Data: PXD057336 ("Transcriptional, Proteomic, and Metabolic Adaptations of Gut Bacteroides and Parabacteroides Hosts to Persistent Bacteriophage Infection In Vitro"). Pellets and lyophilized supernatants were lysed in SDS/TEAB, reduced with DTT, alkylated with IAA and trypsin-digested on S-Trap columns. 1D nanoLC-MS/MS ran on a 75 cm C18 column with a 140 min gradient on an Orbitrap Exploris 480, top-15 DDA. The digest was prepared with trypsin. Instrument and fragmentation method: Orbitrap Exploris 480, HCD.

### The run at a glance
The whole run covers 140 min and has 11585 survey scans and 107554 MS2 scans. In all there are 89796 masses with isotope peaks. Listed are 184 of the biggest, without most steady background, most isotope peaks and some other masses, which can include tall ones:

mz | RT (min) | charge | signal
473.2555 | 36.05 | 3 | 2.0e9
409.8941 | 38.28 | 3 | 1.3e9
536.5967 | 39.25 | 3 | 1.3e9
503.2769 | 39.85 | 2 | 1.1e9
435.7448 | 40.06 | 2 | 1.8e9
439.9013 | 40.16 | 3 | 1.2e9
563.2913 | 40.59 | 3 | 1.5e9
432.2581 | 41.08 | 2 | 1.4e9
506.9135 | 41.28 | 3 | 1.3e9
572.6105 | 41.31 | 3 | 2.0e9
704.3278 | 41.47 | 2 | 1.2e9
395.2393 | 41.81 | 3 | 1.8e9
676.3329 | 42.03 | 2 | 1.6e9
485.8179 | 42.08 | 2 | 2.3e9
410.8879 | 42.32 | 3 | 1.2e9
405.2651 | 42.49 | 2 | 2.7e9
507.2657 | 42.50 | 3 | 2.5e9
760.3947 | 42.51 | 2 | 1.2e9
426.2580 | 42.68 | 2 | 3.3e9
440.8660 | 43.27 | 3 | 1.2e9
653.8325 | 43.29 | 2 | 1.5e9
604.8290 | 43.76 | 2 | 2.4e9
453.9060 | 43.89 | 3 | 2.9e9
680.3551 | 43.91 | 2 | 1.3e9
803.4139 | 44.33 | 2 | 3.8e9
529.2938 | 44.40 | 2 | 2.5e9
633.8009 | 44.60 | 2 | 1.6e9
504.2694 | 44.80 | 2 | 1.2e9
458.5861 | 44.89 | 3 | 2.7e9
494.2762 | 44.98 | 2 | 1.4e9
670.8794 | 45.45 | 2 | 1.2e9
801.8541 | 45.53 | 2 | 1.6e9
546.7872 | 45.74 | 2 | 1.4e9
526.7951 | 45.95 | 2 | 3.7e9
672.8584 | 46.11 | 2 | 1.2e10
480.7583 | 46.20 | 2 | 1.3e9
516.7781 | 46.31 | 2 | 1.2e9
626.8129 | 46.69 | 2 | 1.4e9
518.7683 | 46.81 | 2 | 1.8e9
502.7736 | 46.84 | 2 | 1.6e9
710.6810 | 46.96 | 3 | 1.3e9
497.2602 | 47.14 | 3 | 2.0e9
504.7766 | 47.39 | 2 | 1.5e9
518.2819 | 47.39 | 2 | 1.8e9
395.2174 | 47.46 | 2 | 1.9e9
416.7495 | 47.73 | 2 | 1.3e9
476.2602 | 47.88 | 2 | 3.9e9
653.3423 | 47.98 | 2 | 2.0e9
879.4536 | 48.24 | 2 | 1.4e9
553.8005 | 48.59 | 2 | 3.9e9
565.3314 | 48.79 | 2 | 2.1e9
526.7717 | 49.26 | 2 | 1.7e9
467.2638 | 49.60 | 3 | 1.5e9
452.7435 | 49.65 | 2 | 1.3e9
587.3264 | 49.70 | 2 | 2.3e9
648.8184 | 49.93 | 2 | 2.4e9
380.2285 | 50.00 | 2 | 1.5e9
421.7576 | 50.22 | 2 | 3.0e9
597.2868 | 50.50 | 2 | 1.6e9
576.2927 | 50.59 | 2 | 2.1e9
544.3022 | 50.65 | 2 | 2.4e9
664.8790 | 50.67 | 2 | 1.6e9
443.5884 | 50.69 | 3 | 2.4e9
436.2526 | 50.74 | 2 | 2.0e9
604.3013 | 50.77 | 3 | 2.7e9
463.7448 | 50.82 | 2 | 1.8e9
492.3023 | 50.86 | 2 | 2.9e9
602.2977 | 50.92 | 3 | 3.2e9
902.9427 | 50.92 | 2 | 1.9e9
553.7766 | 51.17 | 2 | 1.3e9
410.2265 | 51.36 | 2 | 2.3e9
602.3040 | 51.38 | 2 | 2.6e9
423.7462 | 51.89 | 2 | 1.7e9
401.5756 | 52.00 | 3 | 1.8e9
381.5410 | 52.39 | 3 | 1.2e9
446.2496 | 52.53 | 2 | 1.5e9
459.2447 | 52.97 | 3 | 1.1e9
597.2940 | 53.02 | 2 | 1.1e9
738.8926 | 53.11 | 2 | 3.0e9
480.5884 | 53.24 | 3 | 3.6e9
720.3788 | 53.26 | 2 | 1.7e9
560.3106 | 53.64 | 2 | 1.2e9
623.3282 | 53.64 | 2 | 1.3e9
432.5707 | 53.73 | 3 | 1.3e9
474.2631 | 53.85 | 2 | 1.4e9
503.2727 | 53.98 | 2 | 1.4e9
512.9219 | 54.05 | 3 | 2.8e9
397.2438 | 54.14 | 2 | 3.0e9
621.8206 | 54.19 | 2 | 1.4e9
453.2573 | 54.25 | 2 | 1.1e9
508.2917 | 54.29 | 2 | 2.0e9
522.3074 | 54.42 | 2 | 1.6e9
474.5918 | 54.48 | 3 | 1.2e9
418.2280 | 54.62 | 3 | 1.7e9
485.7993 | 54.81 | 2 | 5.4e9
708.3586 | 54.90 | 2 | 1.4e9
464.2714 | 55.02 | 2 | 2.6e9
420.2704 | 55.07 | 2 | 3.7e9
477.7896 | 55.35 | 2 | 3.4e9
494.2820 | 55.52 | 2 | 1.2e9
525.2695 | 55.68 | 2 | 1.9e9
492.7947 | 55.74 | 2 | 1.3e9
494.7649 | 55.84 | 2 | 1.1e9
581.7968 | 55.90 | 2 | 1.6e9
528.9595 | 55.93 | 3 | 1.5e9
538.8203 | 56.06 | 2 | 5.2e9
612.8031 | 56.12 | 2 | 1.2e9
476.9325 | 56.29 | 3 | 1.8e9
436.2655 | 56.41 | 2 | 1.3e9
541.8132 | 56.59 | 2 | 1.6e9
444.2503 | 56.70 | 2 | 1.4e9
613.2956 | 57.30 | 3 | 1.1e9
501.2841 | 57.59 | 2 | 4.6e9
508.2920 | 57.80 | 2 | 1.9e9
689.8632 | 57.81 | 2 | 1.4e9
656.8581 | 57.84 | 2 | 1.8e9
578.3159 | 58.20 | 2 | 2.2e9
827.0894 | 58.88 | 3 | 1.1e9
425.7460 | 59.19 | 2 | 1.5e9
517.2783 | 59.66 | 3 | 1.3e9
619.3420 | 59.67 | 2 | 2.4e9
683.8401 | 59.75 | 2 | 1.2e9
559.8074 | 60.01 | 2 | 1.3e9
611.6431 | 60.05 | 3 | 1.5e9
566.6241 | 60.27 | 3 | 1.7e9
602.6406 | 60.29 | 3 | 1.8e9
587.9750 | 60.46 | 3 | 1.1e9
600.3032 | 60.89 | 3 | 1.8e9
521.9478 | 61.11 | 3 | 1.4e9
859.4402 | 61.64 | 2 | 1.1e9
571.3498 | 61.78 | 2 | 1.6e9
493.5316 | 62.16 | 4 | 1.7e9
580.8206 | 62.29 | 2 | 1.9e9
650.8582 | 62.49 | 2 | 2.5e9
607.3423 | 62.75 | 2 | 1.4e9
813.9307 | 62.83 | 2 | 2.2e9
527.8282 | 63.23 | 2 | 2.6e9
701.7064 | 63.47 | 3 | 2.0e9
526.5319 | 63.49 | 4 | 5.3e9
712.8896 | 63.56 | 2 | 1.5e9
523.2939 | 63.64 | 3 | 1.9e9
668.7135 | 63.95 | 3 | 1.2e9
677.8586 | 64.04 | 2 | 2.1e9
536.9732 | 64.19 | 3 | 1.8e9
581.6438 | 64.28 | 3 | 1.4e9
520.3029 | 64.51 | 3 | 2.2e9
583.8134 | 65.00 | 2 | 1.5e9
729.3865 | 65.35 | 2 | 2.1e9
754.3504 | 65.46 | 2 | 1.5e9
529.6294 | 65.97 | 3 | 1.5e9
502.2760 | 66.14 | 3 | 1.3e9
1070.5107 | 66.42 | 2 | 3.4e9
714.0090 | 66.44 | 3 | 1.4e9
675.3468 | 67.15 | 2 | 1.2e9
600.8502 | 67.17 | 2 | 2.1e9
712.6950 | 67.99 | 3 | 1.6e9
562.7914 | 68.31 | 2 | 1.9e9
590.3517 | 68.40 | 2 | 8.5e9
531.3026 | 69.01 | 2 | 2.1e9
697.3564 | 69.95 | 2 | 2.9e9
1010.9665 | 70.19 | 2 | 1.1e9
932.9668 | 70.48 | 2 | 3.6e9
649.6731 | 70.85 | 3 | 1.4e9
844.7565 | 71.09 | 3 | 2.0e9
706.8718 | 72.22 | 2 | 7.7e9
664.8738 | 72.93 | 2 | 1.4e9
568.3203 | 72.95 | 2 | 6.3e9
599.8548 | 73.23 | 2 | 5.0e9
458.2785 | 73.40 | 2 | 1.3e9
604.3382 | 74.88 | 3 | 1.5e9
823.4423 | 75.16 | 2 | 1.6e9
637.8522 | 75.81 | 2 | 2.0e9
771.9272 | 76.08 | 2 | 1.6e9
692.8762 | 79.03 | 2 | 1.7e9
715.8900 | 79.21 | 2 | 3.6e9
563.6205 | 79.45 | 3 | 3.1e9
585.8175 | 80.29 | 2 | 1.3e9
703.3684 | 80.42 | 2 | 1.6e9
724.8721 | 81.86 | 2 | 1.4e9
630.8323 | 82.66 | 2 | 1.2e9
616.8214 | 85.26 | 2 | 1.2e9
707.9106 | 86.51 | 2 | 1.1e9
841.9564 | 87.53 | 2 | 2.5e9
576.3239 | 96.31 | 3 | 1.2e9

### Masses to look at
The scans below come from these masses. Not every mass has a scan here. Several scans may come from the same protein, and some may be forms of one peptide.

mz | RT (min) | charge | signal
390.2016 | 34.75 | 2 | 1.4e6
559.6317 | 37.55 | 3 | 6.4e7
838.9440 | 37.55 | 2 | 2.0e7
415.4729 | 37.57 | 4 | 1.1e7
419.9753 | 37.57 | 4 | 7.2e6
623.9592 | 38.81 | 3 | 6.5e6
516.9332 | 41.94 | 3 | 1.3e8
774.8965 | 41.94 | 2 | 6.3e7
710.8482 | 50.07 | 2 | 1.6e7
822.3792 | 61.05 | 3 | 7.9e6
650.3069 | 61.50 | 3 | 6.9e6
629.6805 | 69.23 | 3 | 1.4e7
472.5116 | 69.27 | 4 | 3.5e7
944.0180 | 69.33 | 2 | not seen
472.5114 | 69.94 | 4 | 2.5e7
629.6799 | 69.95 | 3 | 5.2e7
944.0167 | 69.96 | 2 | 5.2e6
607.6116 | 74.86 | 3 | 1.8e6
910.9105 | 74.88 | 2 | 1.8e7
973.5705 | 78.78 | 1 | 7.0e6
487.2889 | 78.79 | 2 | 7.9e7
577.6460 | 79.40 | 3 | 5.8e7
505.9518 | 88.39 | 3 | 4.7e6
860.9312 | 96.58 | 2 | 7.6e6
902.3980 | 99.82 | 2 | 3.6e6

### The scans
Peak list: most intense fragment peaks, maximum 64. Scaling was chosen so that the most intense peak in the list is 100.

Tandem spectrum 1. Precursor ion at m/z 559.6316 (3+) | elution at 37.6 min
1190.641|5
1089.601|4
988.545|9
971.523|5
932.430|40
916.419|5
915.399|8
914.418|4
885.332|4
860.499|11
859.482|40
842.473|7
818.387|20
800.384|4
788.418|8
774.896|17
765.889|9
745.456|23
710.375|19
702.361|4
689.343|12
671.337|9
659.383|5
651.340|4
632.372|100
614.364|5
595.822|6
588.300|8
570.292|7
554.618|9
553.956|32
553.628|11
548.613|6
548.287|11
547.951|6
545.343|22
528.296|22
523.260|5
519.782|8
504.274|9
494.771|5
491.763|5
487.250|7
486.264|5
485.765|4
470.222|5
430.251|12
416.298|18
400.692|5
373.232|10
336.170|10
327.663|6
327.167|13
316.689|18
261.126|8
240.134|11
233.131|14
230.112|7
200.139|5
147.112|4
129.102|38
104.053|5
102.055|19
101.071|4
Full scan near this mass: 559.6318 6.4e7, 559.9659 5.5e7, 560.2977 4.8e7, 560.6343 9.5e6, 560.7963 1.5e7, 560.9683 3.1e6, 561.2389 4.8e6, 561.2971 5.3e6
Explained peaks: 147.112 y1 | 416.298 y3 | 545.343 y4 | 632.372 y5 | 316.689 y5^2 | 745.456 y6 | 373.232 y6^2 | 430.251 y7^2 | 988.545 y8 | 494.771 y8^2 | 1089.601 y9 | 1190.641 y10 | 595.822 y10^2 | 710.375 y12^2 | 774.896 y13^2 | 487.250 b4 | 588.300 b5 | 689.343 b6 | 818.387 b7 | 932.430 b8 | 523.260 b9^2 | 765.889 b13^2 | 129.102 y1-H2O | 200.139 y3-NH3^2 | 614.364 y5-H2O | 842.473 y7-NH3 | 971.523 y8-NH3 | 485.765 y8-H2O^2 | 486.264 y8-NH3^2 | 651.340 y11-NH3^2 | 240.134 b2-H2O | 470.222 b4-NH3 | 570.292 b5-H2O | 671.337 b6-H2O | 336.170 b6-H2O^2 | 800.384 b7-H2O | 400.692 b7-H2O^2 | 914.418 b8-H2O | 915.399 b8-NH3 | 553.628 precursor-H2O^3 | 553.956 precursor-NH3^3 | 230.112 TQ internal | 101.071 Q immonium | 102.055 E immonium
Peptide call: KETQTTENLSELRK
Match probability: 0.99
Other contenders: none close

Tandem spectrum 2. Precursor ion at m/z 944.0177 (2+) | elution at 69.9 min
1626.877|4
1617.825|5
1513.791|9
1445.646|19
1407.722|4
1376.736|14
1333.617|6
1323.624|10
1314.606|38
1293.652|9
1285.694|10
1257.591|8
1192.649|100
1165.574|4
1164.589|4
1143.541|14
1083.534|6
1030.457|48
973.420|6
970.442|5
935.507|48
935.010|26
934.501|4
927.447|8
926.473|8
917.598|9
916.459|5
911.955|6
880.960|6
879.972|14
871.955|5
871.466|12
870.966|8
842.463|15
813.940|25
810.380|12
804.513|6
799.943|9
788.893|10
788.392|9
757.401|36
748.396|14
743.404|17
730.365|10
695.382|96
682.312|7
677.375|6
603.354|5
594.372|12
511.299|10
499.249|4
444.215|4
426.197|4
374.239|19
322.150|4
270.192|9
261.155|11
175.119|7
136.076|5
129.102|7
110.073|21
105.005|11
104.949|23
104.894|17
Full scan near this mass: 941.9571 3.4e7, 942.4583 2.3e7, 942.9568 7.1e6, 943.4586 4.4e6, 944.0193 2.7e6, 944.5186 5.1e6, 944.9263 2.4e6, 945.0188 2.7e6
Explained peaks: 261.155 y3 | 374.239 y4 | 511.299 y5 | 695.382 y7 | 970.442 y9 | 1083.534 y10 | 1293.652 y12 | 1617.825 y15 | 270.192 b2 | 594.372 b5 | 804.513 b7 | 917.598 b8 | 1192.649 b10 | 1376.736 b12 | 1513.791 b13 | 757.401 b13^2 | 1626.877 b14 | 813.940 b14^2 | 842.463 b15^2 | 870.966 b16^2 | 129.102 y1-H2O | 677.375 y7-H2O | 748.396 b13-H2O^2 | 935.010 precursor-H2O^2 | 935.507 precursor-NH3^2 | 322.150 PSH internal | 110.073 H immonium | 871.466 b16^2+i
Peptide call: RIPNLPIIC[+57.0215]DPSHIGGK
Match probability: 0.99
Other contenders: none close
Looks chimeric with: GEGSLMGNIGYQTNYER (2+, m/z 944.93): 175.119 y1 | 682.312 y5 | 1030.457 y8 | 1143.541 y9 | 1257.591 y10 | 1314.606 y11 | 1445.646 y12

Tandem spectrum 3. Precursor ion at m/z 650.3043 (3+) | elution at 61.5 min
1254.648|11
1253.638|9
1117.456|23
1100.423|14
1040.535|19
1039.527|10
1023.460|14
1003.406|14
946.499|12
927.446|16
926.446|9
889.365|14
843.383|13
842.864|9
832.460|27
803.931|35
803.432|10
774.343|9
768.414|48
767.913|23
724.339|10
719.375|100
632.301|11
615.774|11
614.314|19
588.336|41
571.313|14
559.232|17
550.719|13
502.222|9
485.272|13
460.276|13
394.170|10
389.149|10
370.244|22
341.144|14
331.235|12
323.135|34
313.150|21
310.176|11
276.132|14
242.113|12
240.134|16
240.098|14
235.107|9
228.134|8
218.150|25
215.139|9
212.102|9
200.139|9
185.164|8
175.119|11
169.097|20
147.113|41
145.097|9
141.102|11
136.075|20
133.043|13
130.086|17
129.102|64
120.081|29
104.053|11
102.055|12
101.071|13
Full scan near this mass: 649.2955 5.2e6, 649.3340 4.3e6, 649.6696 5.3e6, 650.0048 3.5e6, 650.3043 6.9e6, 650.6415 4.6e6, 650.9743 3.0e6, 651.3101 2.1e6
Explained peaks: 147.113 y1 | 218.150 y2 | 331.235 y3 | 460.276 y4 | 588.336 y5 | 719.375 y6 | 832.460 y7 | 946.499 y8 | 370.244 b3 | 485.272 b4 | 614.314 b5 | 774.343 b6 | 889.365 b7 | 1003.406 b8 | 1117.456 b9 | 559.232 b9^2 | 615.774 b10^2 | 129.102 y1-H2O | 130.086 y1-NH3 | 200.139 y2-H2O | 571.313 y5-NH3 | 240.134 b2-NH3 | 120.081 b2-H2O^2 | 1100.423 b9-NH3 | 550.719 b9-NH3^2 | 228.134 NL internal | 389.149 MQE internal | 101.071 Q immonium | 102.055 E immonium | 104.053 M immonium | 133.043 C(cam) immonium
Peptide call: KQIDEC[+57.0215]DNNLMQELAK
Match probability: 0.99
Other contenders: none close

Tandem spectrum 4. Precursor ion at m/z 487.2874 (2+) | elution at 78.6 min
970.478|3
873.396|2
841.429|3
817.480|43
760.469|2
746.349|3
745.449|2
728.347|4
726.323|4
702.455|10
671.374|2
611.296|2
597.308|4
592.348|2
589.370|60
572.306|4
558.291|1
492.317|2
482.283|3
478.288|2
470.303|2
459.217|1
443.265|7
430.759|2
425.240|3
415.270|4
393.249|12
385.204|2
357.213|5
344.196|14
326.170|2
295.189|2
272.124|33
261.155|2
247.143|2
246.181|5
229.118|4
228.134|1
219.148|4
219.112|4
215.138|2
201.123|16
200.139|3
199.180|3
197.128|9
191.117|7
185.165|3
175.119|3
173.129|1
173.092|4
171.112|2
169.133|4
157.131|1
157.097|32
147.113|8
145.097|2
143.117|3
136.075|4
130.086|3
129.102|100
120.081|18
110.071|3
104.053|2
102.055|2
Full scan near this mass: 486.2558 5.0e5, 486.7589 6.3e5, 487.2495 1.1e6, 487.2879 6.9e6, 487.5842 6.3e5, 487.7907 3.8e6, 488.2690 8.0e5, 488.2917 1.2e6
Explained peaks: 147.113 y1 | 246.181 y2 | 393.249 y3 | 492.317 y4 | 589.370 y5 | 295.189 y5^2 | 702.455 y6 | 817.480 y7 | 157.097 b2 | 272.124 b3 | 385.204 b4 | 130.086 y1-NH3 | 129.102 a2 | 357.213 a4 | 478.288 precursor-H2O^2 | 169.133 PV-CO internal | 197.128 PV internal | 201.123 DI-CO internal | 219.148 VF-CO internal | 229.118 DI internal | 247.143 VF internal | 326.170 DIP internal | 344.196 PVF internal | 425.240 VDIP internal | 443.265 PVFV internal | 120.081 F immonium
Peptide call: GVDIPVFVK
Match probability: 0.99
Other contenders: none close

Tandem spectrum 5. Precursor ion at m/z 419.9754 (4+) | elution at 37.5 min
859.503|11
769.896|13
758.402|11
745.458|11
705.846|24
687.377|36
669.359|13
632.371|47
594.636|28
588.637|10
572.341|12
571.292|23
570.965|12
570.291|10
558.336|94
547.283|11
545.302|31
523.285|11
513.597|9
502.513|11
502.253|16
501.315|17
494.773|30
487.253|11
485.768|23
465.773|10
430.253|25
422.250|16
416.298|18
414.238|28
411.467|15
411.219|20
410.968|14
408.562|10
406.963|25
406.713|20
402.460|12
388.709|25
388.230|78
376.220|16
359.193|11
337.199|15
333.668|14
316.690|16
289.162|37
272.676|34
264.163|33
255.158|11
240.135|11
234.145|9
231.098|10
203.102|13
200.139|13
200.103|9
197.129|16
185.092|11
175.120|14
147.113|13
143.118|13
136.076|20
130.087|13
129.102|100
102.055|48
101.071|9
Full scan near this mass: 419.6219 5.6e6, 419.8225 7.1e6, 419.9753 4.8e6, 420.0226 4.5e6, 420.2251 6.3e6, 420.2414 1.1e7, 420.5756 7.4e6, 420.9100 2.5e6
The same neutral mass as scan 1, in a different charge state and at about the same time. The peaks in common include scan 1's b4, y1, y3, y5, y5^2, y6, y7^2 and y8^2.
Explained peaks: 147.113 y1 | 416.298 y3 | 632.371 y5 | 316.690 y5^2 | 745.458 y6 | 859.503 y7 | 430.253 y7^2 | 494.773 y8^2 | 545.302 y9^2 | 359.193 b3 | 487.253 b4 | 129.102 y1-H2O | 130.087 y1-NH3 | 200.139 y3-NH3^2 | 485.768 y8-H2O^2 | 240.135 b2-H2O | 570.291 b5-H2O | 101.071 Q immonium | 102.055 E immonium
Peptide call: KETQTTENLSELRK
Match probability: 0.99
Other contenders: none close
Looks chimeric with: KKESVEGLVNR (3+, m/z 420.24): 175.120 y1 | 289.162 y2 | 388.230 y3 | 501.315 y4 | 558.336 y5 | 572.341 b5 | 687.377 y6 | 758.402 b7

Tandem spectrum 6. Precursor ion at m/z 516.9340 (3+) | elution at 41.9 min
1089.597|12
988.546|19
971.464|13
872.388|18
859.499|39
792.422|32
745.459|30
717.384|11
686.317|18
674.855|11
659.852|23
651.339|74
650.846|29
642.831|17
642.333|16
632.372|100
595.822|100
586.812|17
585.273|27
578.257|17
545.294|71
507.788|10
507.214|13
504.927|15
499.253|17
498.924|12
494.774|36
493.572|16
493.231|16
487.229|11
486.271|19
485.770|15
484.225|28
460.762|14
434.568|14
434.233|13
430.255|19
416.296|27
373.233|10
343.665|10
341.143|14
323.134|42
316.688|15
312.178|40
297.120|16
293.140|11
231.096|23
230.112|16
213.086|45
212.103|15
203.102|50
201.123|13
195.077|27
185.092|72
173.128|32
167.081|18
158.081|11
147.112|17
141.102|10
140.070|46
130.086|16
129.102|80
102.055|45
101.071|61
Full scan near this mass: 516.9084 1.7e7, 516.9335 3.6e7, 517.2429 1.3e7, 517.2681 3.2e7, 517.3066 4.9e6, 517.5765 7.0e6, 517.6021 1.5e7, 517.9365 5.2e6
Relative to scan 5, the neutral mass is about 128.09 Da lighter. Recurring here: scan 5's y3, y5, y5^2, y6, y7, y7^2, y8^2 and y9^2. Shifted by that mass: that scan's b3 to 231.096 (b2 here).
Explained peaks: 147.112 y1 | 416.296 y3 | 632.372 y5 | 316.688 y5^2 | 745.459 y6 | 373.233 y6^2 | 859.499 y7 | 430.255 y7^2 | 988.546 y8 | 494.774 y8^2 | 1089.597 y9 | 545.294 y9^2 | 595.822 y10^2 | 659.852 y11^2 | 231.096 b2 | 129.102 y1-H2O | 130.086 y1-NH3 | 485.770 y8-H2O^2 | 586.812 y10-H2O^2 | 650.846 y11-H2O^2 | 651.339 y11-NH3^2 | 213.086 b2-H2O | 341.143 b3-H2O | 102.055 a1 | 203.102 a2 | 173.128 LS-CO internal | 201.123 LS internal | 212.103 TQ-H2O internal | 230.112 TQ internal | 101.071 Q immonium
Peptide call: ETQTTENLSELRK
Match probability: 0.99
Other contenders: none close
Looks chimeric with: APM[+15.9949]YVVGETTGDHR (3+, m/z 516.91): 312.178 y2 | 484.225 y4 | 585.273 y5 | 686.317 y6 | 872.388 y8

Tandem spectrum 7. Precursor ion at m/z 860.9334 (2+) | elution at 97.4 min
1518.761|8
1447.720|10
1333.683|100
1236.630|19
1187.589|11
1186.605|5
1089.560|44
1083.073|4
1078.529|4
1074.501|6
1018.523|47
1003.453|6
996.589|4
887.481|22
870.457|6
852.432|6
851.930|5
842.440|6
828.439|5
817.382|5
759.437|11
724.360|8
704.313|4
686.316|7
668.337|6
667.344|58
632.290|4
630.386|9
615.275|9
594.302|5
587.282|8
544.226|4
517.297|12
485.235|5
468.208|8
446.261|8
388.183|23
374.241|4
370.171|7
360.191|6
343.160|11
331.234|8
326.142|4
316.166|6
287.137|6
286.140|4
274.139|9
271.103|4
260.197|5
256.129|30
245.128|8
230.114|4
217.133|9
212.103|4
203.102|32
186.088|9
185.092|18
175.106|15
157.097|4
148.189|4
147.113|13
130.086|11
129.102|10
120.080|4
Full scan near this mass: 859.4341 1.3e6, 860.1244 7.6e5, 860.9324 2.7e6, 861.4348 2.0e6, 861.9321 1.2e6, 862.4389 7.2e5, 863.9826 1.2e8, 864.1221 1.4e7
Explained peaks: 147.113 y1 | 260.197 y2 | 331.234 y3 | 446.261 y4 | 517.297 y5 | 630.386 y6 | 887.481 y8 | 1018.523 y9 | 1089.560 y10 | 1236.630 y11 | 1333.683 y12 | 667.344 y12^2 | 1447.720 y13 | 724.360 y13^2 | 1518.761 y14 | 203.102 b2 | 274.139 b3 | 388.183 b4 | 485.235 b5 | 129.102 y1-H2O | 130.086 y1-NH3 | 870.457 y8-NH3 | 185.092 b2-H2O | 256.129 b3-H2O | 370.171 b4-H2O | 468.208 b5-NH3 | 615.275 b6-NH3 | 686.316 b7-NH3 | 175.106 a2 | 360.191 a4 | 851.930 precursor-H2O^2 | 186.088 AN internal | 212.103 NP internal | 217.133 PF-CO internal | 245.128 PF internal | 287.137 TAN internal | 316.166 PFA internal | 120.080 F immonium | 852.432 precursor-H2O^2+i
Peptide call: TTANPFAMQEIADALK
Match probability: 0.99
Other contenders: none close

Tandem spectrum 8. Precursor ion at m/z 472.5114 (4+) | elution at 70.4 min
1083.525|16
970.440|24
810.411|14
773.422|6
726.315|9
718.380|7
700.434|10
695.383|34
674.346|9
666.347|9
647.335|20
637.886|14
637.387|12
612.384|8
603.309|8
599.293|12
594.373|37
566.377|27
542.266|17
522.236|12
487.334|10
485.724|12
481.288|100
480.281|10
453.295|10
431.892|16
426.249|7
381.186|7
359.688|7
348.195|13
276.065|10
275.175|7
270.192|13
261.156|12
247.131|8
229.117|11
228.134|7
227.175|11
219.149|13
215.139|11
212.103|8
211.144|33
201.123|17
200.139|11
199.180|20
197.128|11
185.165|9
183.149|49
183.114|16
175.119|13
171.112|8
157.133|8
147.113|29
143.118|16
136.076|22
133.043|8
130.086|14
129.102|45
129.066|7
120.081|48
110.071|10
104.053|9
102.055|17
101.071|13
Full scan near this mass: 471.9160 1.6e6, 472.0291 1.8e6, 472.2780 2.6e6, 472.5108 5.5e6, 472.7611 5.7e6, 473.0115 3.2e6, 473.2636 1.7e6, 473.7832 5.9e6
The same neutral mass as scan 2, at another charge and at about the same time. Shared peaks include scan 2's b2, b5, y3, y7, y9 and y10.
Explained peaks: 147.113 y1 | 261.156 y3 | 695.383 y7 | 348.195 y7^2 | 810.411 y8 | 970.440 y9 | 485.724 y9^2 | 1083.525 y10 | 542.266 y10^2 | 647.335 y12^2 | 431.892 y12^3 | 270.192 b2 | 481.288 b4 | 594.373 b5 | 129.102 y1-H2O | 130.086 y1-NH3 | 175.119 b3-H2O^2 | 453.295 a4 | 566.377 a5 | 228.134 IGG internal | 110.071 H immonium | 133.043 C(cam) immonium
Peptide call: RIPNLPIIC[+57.0215]DPSHIGGK
Match probability: 0.99
Other contenders: none close

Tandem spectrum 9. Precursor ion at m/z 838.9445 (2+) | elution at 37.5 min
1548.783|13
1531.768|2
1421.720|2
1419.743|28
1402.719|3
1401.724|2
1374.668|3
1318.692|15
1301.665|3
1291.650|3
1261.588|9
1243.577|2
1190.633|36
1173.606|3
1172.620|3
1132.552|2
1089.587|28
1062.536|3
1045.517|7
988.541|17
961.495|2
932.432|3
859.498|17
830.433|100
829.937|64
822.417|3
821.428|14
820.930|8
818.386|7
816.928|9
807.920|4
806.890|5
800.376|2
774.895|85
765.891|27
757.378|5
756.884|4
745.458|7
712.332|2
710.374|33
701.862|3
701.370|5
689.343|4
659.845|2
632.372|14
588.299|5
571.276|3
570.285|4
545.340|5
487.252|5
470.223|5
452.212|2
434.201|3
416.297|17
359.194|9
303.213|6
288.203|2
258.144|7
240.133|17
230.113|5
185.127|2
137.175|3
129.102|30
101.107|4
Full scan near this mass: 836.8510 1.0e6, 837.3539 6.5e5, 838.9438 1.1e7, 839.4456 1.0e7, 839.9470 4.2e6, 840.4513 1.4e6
Same neutral mass as scan 1, in a different charge state and at about the same time. Recurring here: scan 1's y4, y5, y6, y8, y9, y10, y12^2 and y13^2.
Explained peaks: 303.213 y2 | 416.297 y3 | 545.340 y4 | 632.372 y5 | 745.458 y6 | 859.498 y7 | 988.541 y8 | 1089.587 y9 | 1190.633 y10 | 1318.692 y11 | 659.845 y11^2 | 1419.743 y12 | 710.374 y12^2 | 1548.783 y13 | 774.895 y13^2 | 258.144 b2 | 359.194 b3 | 487.252 b4 | 588.299 b5 | 689.343 b6 | 818.386 b7 | 932.432 b8 | 1045.517 b9 | 1132.552 b10 | 1261.588 b11 | 1374.668 b12 | 765.891 b13^2 | 129.102 y1-H2O | 1172.620 y10-H2O | 1173.606 y10-NH3 | 1301.665 y11-NH3 | 1401.724 y12-H2O | 1402.719 y12-NH3 | 701.370 y12-H2O^2 | 701.862 y12-NH3^2 | 1531.768 y13-NH3 | 240.133 b2-H2O | 470.223 b4-NH3 | 570.285 b5-H2O | 571.276 b5-NH3 | 800.376 b7-H2O | 1243.577 b11-H2O | 756.884 b13-H2O^2 | 757.378 b13-NH3^2 | 101.107 a1 | 829.937 precursor-H2O^2 | 830.433 precursor-NH3^2 | 230.113 TQ internal
Peptide call: KETQTTENLSELRK
Match probability: 0.99
Other contenders: none close

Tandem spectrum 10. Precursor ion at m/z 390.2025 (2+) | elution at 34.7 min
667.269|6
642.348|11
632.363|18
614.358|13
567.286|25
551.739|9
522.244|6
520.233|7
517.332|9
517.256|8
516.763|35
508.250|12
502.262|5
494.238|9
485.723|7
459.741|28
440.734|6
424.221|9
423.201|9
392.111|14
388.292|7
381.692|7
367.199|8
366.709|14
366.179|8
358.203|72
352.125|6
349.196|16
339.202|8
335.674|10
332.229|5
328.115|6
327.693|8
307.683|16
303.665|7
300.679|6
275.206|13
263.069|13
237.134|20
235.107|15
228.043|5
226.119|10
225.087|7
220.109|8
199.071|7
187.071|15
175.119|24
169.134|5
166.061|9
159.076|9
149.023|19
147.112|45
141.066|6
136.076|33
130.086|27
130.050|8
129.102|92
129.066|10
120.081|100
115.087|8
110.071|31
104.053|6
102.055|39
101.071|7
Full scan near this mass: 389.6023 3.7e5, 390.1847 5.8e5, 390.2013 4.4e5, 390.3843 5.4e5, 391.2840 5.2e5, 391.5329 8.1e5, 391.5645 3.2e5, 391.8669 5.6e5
Explained peaks: 147.112 y1 | 517.332 y5 | 632.363 y6 | 263.069 b2 | 129.102 y1-H2O | 130.086 y1-NH3 | 614.358 y6-H2O | 307.683 y6-H2O^2 | 199.071 b2-CH4SO | 358.203 precursor-CH4SO^2 | 381.692 precursor-NH3^2 | 104.053 M immonium
Peptide call: M[+15.9949]DGVITK
Match probability: 0.35
Other contenders: M[+15.9949]DSLIGK, 0.10; something unlisted, 0.55

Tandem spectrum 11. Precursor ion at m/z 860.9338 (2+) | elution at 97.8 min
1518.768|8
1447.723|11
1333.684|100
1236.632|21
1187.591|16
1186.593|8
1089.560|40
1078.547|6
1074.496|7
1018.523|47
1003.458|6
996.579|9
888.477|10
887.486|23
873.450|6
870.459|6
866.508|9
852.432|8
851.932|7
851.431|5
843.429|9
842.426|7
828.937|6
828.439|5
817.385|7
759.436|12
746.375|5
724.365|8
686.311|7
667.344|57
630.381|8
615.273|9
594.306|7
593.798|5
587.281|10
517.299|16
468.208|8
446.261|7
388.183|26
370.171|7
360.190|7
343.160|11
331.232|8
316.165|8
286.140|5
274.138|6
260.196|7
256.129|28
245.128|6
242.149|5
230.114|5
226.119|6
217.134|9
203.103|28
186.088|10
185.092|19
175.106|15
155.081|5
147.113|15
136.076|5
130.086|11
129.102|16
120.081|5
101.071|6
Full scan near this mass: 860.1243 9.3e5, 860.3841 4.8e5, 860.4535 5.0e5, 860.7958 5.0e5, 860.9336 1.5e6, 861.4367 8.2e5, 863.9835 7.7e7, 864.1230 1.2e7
The same precursor as scan 7 and at about the same time. Recurring here: that scan's y9, y10, y11, y12, y12^2, y13, y13^2 and y14.
Explained peaks: 147.113 y1 | 260.196 y2 | 331.232 y3 | 446.261 y4 | 517.299 y5 | 630.381 y6 | 887.486 y8 | 1018.523 y9 | 1089.560 y10 | 1236.632 y11 | 1333.684 y12 | 667.344 y12^2 | 1447.723 y13 | 724.365 y13^2 | 1518.768 y14 | 203.103 b2 | 274.138 b3 | 388.183 b4 | 129.102 y1-H2O | 130.086 y1-NH3 | 870.459 y8-NH3 | 185.092 b2-H2O | 256.129 b3-H2O | 370.171 b4-H2O | 468.208 b5-NH3 | 615.273 b6-NH3 | 686.311 b7-NH3 | 175.106 a2 | 360.190 a4 | 851.932 precursor-H2O^2 | 186.088 AN internal | 217.134 PF-CO internal | 245.128 PF internal | 316.165 PFA internal | 101.071 Q immonium | 120.081 F immonium | 852.432 precursor-H2O^2+i
Peptide call: TTANPFAMQEIADALK
Match probability: 0.99
Other contenders: none close

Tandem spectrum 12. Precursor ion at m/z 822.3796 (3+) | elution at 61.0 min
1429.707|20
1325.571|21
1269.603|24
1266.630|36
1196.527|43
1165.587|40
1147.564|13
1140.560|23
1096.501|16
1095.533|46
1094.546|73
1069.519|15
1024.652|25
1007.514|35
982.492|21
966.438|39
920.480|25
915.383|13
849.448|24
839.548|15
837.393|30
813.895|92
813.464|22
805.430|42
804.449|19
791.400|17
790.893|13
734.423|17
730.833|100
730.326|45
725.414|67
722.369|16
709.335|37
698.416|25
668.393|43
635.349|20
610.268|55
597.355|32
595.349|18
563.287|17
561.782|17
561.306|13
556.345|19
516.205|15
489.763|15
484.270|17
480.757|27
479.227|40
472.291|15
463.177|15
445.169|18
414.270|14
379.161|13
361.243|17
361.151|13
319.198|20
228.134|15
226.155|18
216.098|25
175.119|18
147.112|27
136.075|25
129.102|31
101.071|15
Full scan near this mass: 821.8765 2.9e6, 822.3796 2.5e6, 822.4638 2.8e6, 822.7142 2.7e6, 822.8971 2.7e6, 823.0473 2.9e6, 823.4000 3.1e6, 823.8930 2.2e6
Explained peaks: 147.112 y1 | 319.198 y3 | 479.227 y4 | 610.268 y5 | 709.335 y6 | 837.393 y7 | 966.438 y8 | 1196.527 y10 | 1325.571 y11 | 484.270 b4 | 597.355 b5 | 668.393 b6 | 725.414 b7 | 982.492 b9 | 1069.519 b10 | 1140.560 b11 | 1269.603 b12 | 129.102 y1-H2O | 804.449 b8-H2O | 805.430 b8-NH3 | 561.782 b11-H2O^2 | 101.071 Q immonium
Peptide call: RPMVIAGPC[+57.0215]SAETEEQVMC[+57.0215]TAK
Match probability: 0.99
Other contenders: none close
Looks chimeric with: QSYTASSADVYSPIR (2+, m/z 822.90): 175.119 y1 | 216.098 b2 | 379.161 b3 | 635.349 y5 | 734.423 y6 | 849.448 y7 | 920.480 y8 | 1007.514 y9 | 1094.546 y10 | 1165.587 y11 | 1266.630 y12

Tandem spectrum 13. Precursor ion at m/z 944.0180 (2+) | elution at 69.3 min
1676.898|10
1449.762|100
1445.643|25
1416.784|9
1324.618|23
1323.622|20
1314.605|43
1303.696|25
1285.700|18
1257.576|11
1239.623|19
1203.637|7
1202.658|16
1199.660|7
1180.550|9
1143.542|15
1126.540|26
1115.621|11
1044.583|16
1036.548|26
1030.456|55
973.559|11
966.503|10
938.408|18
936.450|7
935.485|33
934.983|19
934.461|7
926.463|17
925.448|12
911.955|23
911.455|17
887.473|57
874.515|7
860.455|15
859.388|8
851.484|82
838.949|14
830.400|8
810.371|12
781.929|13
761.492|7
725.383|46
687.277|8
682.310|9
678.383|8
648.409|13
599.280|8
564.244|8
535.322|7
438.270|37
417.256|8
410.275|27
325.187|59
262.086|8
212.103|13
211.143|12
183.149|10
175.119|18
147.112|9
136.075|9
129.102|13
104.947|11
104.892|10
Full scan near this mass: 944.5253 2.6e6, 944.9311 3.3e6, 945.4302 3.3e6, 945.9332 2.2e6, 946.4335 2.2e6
Explained peaks: 175.119 y1 | 417.256 y4 | 851.484 y8 | 966.503 y9 | 1126.540 y10 | 1239.623 y11 | 1449.762 y13 | 725.383 y13^2 | 781.929 y14^2 | 1676.898 y15 | 838.949 y15^2 | 887.473 y16^2 | 211.143 b2 | 325.187 b3 | 438.270 b4 | 535.322 b5 | 648.409 b6 | 761.492 b7 | 1036.548 b9 | 183.149 a2 | 410.275 a4 | 212.103 PN internal | 599.280 PIIC[+57.0215]D internal
Peptide call: IPNLPIIC[+57.0215]DPSHIGGKR
Match probability: 0.99
Other contenders: none close
Looks chimeric with: GEGSLMGNIGYQTNYER (2+, m/z 944.93): 682.310 y5 | 810.371 y6 | 1030.456 y8 | 1143.542 y9 | 1257.576 y10 | 1314.605 y11 | 1445.643 y12

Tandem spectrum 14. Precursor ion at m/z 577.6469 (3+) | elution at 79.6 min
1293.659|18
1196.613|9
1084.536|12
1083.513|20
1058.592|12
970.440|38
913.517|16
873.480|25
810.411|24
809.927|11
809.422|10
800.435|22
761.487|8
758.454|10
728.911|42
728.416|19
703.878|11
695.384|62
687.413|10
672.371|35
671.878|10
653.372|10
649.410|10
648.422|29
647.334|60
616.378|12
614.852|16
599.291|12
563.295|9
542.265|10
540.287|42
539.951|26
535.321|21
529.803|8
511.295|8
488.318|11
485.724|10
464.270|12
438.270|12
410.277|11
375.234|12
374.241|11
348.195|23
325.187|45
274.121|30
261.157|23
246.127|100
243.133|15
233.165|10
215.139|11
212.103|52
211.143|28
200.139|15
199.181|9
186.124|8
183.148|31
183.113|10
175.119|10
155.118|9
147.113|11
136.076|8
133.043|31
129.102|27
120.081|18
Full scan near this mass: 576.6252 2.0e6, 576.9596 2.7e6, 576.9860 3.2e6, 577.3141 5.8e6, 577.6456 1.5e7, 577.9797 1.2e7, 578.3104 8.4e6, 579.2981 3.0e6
Against scan 8, this peptide measures about 156.10 Da lighter. Recurring here: scan 8's y7, y7^2, y8, y9, y9^2, y10, y10^2 and y12^2. Shifted by that mass: that scan's b4 to 325.187 (b3 here), b5 to 438.270 (b4 here).
Explained peaks: 147.113 y1 | 261.157 y3 | 374.241 y4 | 511.295 y5 | 695.384 y7 | 348.195 y7^2 | 810.411 y8 | 970.440 y9 | 485.724 y9^2 | 1083.513 y10 | 542.265 y10^2 | 1196.613 y11 | 1293.659 y12 | 647.334 y12^2 | 703.878 y13^2 | 809.422 y15^2 | 539.951 y15^3 | 211.143 b2 | 325.187 b3 | 438.270 b4 | 535.321 b5 | 761.487 b7 | 129.102 y1-H2O | 186.124 y2-H2O | 183.148 a2 | 410.277 a4 | 133.043 C(cam) immonium | 540.287 y15^3+i | 809.927 y15^2+i
Peptide call: IPNLPIIC[+57.0215]DPSHIGGK
Match probability: 0.99
Other contenders: none close
Looks chimeric with: C[+57.0215]ILNGLGKDAAQIISR (3+, m/z 576.98): 175.119 y1 | 274.121 b2 | 375.234 y3 | 488.318 y4 | 616.378 y5 | 687.413 y6 | 758.454 y7 | 873.480 y8 | 1058.592 y10

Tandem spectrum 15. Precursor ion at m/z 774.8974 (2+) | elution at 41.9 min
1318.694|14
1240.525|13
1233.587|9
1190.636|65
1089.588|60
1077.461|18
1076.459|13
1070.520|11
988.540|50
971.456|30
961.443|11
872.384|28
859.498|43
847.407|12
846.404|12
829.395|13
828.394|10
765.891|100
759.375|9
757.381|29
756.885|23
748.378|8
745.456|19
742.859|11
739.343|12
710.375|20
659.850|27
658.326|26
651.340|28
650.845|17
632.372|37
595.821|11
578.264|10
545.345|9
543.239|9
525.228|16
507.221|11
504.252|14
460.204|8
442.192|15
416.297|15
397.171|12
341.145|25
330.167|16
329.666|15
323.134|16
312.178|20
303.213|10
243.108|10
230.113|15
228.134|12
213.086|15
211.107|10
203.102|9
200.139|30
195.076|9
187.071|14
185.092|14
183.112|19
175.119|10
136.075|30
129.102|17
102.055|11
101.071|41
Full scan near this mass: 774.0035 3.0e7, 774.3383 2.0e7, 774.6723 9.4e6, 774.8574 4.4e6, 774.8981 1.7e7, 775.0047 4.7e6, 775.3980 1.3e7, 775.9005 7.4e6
Same neutral mass as scan 6, in a different charge state and at about the same time. The peaks in common include that scan's y3, y5, y6, y7, y8, y9, y10^2 and y11^2.
Explained peaks: 303.213 y2 | 416.297 y3 | 545.345 y4 | 632.372 y5 | 745.456 y6 | 859.498 y7 | 988.540 y8 | 1089.588 y9 | 1190.636 y10 | 595.821 y10^2 | 1318.694 y11 | 659.850 y11^2 | 710.375 y12^2 | 460.204 b4 | 129.102 y1-H2O | 650.845 y11-H2O^2 | 651.340 y11-NH3^2 | 213.086 b2-H2O | 341.145 b3-H2O | 442.192 b4-H2O | 543.239 b5-H2O | 102.055 a1 | 203.102 a2 | 765.891 precursor-H2O^2 | 200.139 NL-CO internal | 228.134 NL internal | 230.113 TQ internal | 330.167 LSE internal | 101.071 Q immonium
Peptide call: ETQTTENLSELRK
Match probability: 0.99
Other contenders: none close
Looks chimeric with: APM[+15.9949]YVVGETTGDHR (2+, m/z 774.86): 175.119 y1 | 312.178 y2 | 578.264 b5 | 872.384 y8 | 971.456 y9 | 1070.520 y10 | 1233.587 y11

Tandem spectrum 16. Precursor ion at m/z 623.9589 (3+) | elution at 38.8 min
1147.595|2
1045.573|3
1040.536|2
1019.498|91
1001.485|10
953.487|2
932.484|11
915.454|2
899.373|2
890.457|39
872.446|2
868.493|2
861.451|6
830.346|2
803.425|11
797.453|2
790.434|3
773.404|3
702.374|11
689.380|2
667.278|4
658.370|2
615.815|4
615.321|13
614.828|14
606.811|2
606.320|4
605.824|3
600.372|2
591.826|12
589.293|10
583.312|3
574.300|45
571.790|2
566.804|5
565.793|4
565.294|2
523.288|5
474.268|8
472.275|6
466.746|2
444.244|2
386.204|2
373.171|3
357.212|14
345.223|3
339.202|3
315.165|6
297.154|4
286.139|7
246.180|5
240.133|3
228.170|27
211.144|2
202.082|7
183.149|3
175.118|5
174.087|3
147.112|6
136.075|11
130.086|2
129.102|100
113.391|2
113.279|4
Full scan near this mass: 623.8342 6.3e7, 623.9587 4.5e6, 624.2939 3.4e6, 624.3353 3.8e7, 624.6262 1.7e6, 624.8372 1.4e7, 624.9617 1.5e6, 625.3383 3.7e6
Explained peaks: no assignments
Peptide call: unidentified
Part of the spectrum fits: VKESTIDEAVR (2+, m/z 623.83): 175.118 y1 | 228.170 b2 | 345.223 y3 | 357.212 b3 | 444.244 b4 | 474.268 y4 | 589.293 y5 | 702.374 y6 | 773.404 b7 | 803.425 y7 | 890.457 y8 | 1019.498 y9 | 1147.595 y10

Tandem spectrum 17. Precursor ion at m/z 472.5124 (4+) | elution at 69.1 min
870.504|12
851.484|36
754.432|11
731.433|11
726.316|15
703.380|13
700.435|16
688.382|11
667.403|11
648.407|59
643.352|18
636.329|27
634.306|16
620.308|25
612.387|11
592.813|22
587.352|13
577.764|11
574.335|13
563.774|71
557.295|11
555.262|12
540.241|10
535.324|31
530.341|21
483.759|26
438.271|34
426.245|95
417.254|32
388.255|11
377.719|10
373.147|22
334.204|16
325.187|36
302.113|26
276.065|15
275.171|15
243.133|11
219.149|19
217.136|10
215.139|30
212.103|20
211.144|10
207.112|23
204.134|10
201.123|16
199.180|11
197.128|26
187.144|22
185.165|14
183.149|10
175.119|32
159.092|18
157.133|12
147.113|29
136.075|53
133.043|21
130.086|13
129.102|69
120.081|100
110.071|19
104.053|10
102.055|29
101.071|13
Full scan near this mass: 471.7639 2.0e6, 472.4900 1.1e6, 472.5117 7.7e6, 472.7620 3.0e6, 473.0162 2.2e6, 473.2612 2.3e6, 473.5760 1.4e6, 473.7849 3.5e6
The same neutral mass as scan 13, in a different charge state and at about the same time. Recurring here: that scan's b2, b3, b4, b5, b6, y1, y4 and y8.
Explained peaks: 175.119 y1 | 417.254 y4 | 530.341 y5 | 667.403 y6 | 334.204 y6^2 | 754.432 y7 | 377.719 y7^2 | 851.484 y8 | 426.245 y8^2 | 483.759 y9^2 | 563.774 y10^2 | 211.144 b2 | 325.187 b3 | 438.271 b4 | 535.324 b5 | 648.407 b6 | 555.262 y10-NH3^2 | 183.149 a2 | 110.071 H immonium | 133.043 C(cam) immonium
Peptide call: IPNLPIIC[+57.0215]DPSHIGGKR
Match probability: 0.98
Other contenders: none close

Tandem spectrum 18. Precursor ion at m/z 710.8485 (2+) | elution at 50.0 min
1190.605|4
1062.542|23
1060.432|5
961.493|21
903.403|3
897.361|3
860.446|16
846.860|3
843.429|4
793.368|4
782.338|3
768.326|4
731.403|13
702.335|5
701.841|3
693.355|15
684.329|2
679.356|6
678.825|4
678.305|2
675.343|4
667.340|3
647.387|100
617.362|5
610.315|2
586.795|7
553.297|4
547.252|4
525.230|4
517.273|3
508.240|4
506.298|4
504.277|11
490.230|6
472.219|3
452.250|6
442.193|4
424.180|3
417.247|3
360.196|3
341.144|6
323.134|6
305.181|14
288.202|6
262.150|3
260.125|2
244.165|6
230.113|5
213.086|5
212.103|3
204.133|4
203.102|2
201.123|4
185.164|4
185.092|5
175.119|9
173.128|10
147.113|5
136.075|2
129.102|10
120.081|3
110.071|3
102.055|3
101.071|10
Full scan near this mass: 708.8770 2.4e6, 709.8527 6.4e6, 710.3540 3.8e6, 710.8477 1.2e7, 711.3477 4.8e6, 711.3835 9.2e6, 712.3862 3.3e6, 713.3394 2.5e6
Compared with scan 6, the neutral mass is about 128.10 Da lighter. Moved by the same mass: scan 6's y3 to 288.202 (y2 here), y5 to 504.277 (y4 here), y6 to 617.362 (y5 here), y7 to 731.403 (y6 here), y8 to 860.446 (y7 here).
Explained peaks: 175.119 y1 | 288.202 y2 | 417.247 y3 | 504.277 y4 | 617.362 y5 | 731.403 y6 | 860.446 y7 | 961.493 y8 | 1062.542 y9 | 1190.605 y10 | 586.795 y10-H2O^2 | 213.086 b2-H2O | 341.144 b3-H2O | 442.193 b4-H2O | 102.055 a1 | 203.102 a2 | 701.841 precursor-H2O^2 | 702.335 precursor-NH3^2 | 101.071 Q immonium
Peptide call: ETQTTENLSELR
Match probability: 0.99
Other contenders: none close

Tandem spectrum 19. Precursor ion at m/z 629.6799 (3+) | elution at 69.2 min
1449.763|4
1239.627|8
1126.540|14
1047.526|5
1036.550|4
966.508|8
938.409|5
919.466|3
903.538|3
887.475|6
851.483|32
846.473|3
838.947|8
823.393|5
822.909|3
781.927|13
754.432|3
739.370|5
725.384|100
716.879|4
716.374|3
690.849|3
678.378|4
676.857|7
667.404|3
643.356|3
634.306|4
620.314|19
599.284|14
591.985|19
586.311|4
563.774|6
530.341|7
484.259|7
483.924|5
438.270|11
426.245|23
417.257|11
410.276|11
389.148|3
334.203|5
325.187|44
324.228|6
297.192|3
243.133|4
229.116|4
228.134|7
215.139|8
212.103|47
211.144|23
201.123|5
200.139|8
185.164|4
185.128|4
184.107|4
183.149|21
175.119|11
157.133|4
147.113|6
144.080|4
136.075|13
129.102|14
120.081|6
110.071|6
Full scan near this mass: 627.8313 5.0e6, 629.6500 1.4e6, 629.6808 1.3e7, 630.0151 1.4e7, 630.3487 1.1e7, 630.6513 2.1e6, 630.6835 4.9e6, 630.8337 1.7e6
Same neutral mass as scan 17, at another charge and at about the same time. Shared peaks include that scan's y4, y5, y6, y6^2, y7, y8, y8^2 and y10^2.
Explained peaks: 175.119 y1 | 417.257 y4 | 530.341 y5 | 667.404 y6 | 334.203 y6^2 | 754.432 y7 | 851.483 y8 | 426.245 y8^2 | 966.508 y9 | 1126.540 y10 | 563.774 y10^2 | 1239.627 y11 | 620.314 y11^2 | 676.857 y12^2 | 1449.763 y13 | 725.384 y13^2 | 781.927 y14^2 | 838.947 y15^2 | 887.475 y16^2 | 591.985 y16^3 | 211.144 b2 | 325.187 b3 | 438.270 b4 | 1036.550 b9 | 716.374 y13-H2O^2 | 183.149 a2 | 297.192 a3 | 410.276 a4 | 184.107 PN-CO internal | 200.139 NL-CO internal | 212.103 PN internal | 228.134 NL internal | 324.228 LPI internal | 389.148 IC[+57.0215]D internal | 484.259 PIIC[+57.0215] internal | 599.284 PIIC[+57.0215]D internal | 110.071 H immonium | 716.879 y13-H2O^2+i
Peptide call: IPNLPIIC[+57.0215]DPSHIGGKR
Match probability: 0.99
Other contenders: none close

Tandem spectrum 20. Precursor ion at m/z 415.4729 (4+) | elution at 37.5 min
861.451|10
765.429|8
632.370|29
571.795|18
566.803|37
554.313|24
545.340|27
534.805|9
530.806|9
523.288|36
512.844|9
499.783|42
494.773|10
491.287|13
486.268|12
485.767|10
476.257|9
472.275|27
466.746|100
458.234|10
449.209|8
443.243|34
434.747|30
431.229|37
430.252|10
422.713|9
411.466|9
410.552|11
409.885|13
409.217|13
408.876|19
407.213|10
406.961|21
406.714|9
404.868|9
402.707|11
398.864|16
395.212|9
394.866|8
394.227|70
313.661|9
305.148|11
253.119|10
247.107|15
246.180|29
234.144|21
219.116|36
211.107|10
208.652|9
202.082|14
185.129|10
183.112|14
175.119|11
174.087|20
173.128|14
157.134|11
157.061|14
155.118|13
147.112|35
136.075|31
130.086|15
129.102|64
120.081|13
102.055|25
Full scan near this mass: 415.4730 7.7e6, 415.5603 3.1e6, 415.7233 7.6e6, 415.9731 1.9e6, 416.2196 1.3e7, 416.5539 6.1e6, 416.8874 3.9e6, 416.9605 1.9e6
Explained peaks: 147.112 y1 | 208.652 y3^2 | 545.340 y4 | 632.370 y5 | 430.252 y7^2 | 494.773 y8^2 | 129.102 y1-H2O | 130.086 y1-NH3 | 485.767 y8-H2O^2 | 102.055 E immonium | 486.268 y8-H2O^2+i
Peptide call: KETQTT[-18.0106]ENLSELRK
Match probability: 0.10
Other contenders: KET[-18.0106]QTTENLSELRK, 0.10; KETQT[-18.0106]TENLSELRK, 0.10; KE[-18.0106]TQTTENLSELRK, 0.05; something unlisted, 0.65

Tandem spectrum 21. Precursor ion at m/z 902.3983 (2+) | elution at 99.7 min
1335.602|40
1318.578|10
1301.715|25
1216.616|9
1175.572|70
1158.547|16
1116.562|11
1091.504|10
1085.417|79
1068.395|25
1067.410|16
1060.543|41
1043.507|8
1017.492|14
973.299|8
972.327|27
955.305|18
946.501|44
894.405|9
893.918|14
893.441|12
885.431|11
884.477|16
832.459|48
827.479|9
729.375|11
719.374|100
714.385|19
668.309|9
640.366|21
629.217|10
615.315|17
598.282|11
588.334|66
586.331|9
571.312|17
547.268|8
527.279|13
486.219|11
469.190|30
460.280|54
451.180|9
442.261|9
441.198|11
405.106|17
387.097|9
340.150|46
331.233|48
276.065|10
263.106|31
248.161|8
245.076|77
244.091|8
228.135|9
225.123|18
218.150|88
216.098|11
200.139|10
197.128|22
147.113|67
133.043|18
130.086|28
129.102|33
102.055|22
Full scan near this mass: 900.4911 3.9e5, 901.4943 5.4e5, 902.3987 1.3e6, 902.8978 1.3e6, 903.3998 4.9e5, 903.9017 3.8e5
Against scan 3, this peptide measures about 145.11 Da lighter. Shared peaks include scan 3's y1, y2, y3, y4, y5, y6, y7 and y8. Moved by the same mass: that scan's b9 to 972.327 (b8 here).
Explained peaks: 147.113 y1 | 218.150 y2 | 331.233 y3 | 460.280 y4 | 588.334 y5 | 719.374 y6 | 832.459 y7 | 946.501 y8 | 1060.543 y9 | 1175.572 y10 | 1335.602 y11 | 668.309 y11^2 | 225.123 b2 | 340.150 b3 | 469.190 b4 | 629.217 b5 | 972.327 b8 | 1085.417 b9 | 129.102 y1-H2O | 130.086 y1-NH3 | 200.139 y2-H2O | 442.261 y4-H2O | 571.312 y5-NH3 | 1158.547 y10-NH3 | 1318.578 y11-NH3 | 451.180 b4-H2O | 955.305 b8-NH3 | 1067.410 b9-H2O | 1068.395 b9-NH3 | 197.128 a2 | 441.198 a4 | 228.135 NL internal | 245.076 DE internal | 276.065 C[+57.0215]D internal | 387.097 DEC[+57.0215]-H2O internal | 405.106 DEC[+57.0215] internal | 102.055 E immonium | 133.043 C(cam) immonium
Peptide call: [-17.0265]-QIDEC[+57.0215]DNNLMQELAK
Match probability: 0.99
Other contenders: none close

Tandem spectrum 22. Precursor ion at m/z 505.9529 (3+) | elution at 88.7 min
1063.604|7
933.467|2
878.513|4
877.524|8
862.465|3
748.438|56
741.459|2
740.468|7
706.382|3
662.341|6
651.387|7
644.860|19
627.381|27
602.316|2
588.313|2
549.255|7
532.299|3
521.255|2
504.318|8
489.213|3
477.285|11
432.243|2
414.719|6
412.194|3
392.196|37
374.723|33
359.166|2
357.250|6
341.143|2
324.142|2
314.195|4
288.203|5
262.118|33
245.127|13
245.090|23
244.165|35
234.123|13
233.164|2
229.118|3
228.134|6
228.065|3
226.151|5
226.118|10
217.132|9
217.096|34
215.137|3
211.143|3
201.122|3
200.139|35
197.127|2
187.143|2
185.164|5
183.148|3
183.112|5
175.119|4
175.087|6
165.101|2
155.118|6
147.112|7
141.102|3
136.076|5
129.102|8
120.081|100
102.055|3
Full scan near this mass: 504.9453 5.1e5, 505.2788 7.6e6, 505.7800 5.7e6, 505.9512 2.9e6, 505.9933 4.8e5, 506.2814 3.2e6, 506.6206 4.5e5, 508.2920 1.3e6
Explained peaks: 175.119 y1 | 288.203 y2 | 627.381 y5 | 314.195 y5^2 | 740.468 y6 | 877.524 y7 | 1063.604 y8 | 532.299 y8^2 | 644.860 y10^2 | 228.134 b2 | 200.139 a2 | 102.055 E immonium
Peptide call: NLPQWHIPIELR
Match probability: 0.99
Other contenders: none close
Looks chimeric with: FNPFFIPK (2+, m/z 505.28): 147.112 y1 | 244.165 y2 | 262.118 b2 | 357.250 y3 | 504.318 y4 | 651.387 y5 | 748.438 y6

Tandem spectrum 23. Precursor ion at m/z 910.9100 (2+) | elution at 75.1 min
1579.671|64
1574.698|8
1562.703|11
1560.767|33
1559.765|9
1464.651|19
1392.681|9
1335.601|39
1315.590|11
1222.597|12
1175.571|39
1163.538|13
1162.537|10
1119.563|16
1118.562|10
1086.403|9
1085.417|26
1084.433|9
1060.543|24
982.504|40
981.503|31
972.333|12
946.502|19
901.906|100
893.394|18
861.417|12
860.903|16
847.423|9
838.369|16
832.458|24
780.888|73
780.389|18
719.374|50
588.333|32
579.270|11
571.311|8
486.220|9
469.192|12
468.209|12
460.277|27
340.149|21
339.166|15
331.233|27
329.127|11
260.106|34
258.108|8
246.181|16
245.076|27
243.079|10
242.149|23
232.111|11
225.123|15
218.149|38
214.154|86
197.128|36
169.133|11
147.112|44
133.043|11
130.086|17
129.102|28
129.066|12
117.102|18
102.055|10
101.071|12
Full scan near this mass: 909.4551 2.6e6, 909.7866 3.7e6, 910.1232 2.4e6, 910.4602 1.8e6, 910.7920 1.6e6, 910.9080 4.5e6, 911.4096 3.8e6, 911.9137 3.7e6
Against scan 21, this peptide measures about 17.02 Da heavier. The peaks in common include that scan's y4, y5, y6, y7, y8, y9, y10 and y11. Shifted by that mass: that scan's b2 to 242.149, b4 to 486.220.
Explained peaks: 147.112 y1 | 218.149 y2 | 331.233 y3 | 460.277 y4 | 588.333 y5 | 719.374 y6 | 832.458 y7 | 946.502 y8 | 1060.543 y9 | 1175.571 y10 | 1335.601 y11 | 1464.651 y12 | 1579.671 y13 | 242.149 b2 | 486.220 b4 | 129.102 y1-H2O | 130.086 y1-NH3 | 571.311 y5-NH3 | 838.369 y14-NH3^2 | 225.123 b2-NH3 | 339.166 b3-H2O | 340.149 b3-NH3 | 468.209 b4-H2O | 469.192 b4-NH3 | 972.333 b8-NH3 | 1084.433 b9-H2O | 1085.417 b9-NH3 | 101.071 a1 | 214.154 a2 | 901.906 precursor-H2O^2 | 232.111 MQ-CO internal | 245.076 DE internal | 258.108 QE internal | 260.106 MQ internal | 102.055 E immonium | 133.043 C(cam) immonium
Peptide call: QIDEC[+57.0215]DNNLMQELAK
Match probability: 0.99
Other contenders: none close

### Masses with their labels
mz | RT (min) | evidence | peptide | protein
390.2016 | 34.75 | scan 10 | M[+15.9949]DGVITK (only a guess) | -
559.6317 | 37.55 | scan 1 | KETQTTENLSELRK | chorismate mutase (A0A412YDV1)
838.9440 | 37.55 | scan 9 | KETQTTENLSELRK | chorismate mutase (A0A412YDV1)
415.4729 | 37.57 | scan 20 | KETQTT[-18.0106]ENLSELRK (only a guess) | chorismate mutase (A0A412YDV1), if the peptide is right
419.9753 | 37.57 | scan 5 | KETQTTENLSELRK | chorismate mutase (A0A412YDV1)
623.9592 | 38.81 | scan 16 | unlabelled | -
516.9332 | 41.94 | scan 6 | ETQTTENLSELRK | chorismate mutase (A0A412YDV1)
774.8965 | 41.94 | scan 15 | ETQTTENLSELRK | chorismate mutase (A0A412YDV1)
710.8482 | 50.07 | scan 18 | ETQTTENLSELR | chorismate mutase (A0A412YDV1)
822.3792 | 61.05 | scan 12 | RPMVIAGPC[+57.0215]SAETEEQVMC[+57.0215]TAK | chorismate mutase (A0A412YDV1)
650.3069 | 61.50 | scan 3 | KQIDEC[+57.0215]DNNLMQELAK | chorismate mutase (A0A412YDV1)
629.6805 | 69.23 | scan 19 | IPNLPIIC[+57.0215]DPSHIGGKR | chorismate mutase (A0A412YDV1)
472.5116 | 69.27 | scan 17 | IPNLPIIC[+57.0215]DPSHIGGKR | chorismate mutase (A0A412YDV1)
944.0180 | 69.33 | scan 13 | IPNLPIIC[+57.0215]DPSHIGGKR | chorismate mutase (A0A412YDV1)
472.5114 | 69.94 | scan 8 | RIPNLPIIC[+57.0215]DPSHIGGK | chorismate mutase (A0A412YDV1)
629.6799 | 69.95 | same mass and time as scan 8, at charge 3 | RIPNLPIIC[+57.0215]DPSHIGGK | chorismate mutase (A0A412YDV1)
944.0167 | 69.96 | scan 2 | RIPNLPIIC[+57.0215]DPSHIGGK | chorismate mutase (A0A412YDV1)
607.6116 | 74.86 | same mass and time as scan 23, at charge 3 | QIDEC[+57.0215]DNNLMQELAK | chorismate mutase (A0A412YDV1)
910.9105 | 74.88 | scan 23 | QIDEC[+57.0215]DNNLMQELAK | chorismate mutase (A0A412YDV1)
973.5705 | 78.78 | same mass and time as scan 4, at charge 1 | GVDIPVFVK | chorismate mutase (A0A412YDV1)
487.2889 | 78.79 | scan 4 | GVDIPVFVK | chorismate mutase (A0A412YDV1)
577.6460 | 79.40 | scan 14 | IPNLPIIC[+57.0215]DPSHIGGK | chorismate mutase (A0A412YDV1)
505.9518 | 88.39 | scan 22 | NLPQWHIPIELR | chorismate mutase (A0A412YDV1)
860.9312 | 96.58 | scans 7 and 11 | TTANPFAMQEIADALK | chorismate mutase (A0A412YDV1)
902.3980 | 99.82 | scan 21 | [-17.0265]-QIDEC[+57.0215]DNNLMQELAK | chorismate mutase (A0A412YDV1)

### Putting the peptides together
- Scans 1, 2, 3, 4, 5, 6, 7, 8, 9, 11, 12, 13, 14, 15, 17, 18, 19, 21, 22 and 23: 12 peptides of chorismate mutase (DWW10_08680, A0A412YDV1, Bacteroides intestinalis). These scans cover residues 17-38, 111-135, 177-188, 190-207 and 260-288 of its 355 residues. Scan 20 may belong here too.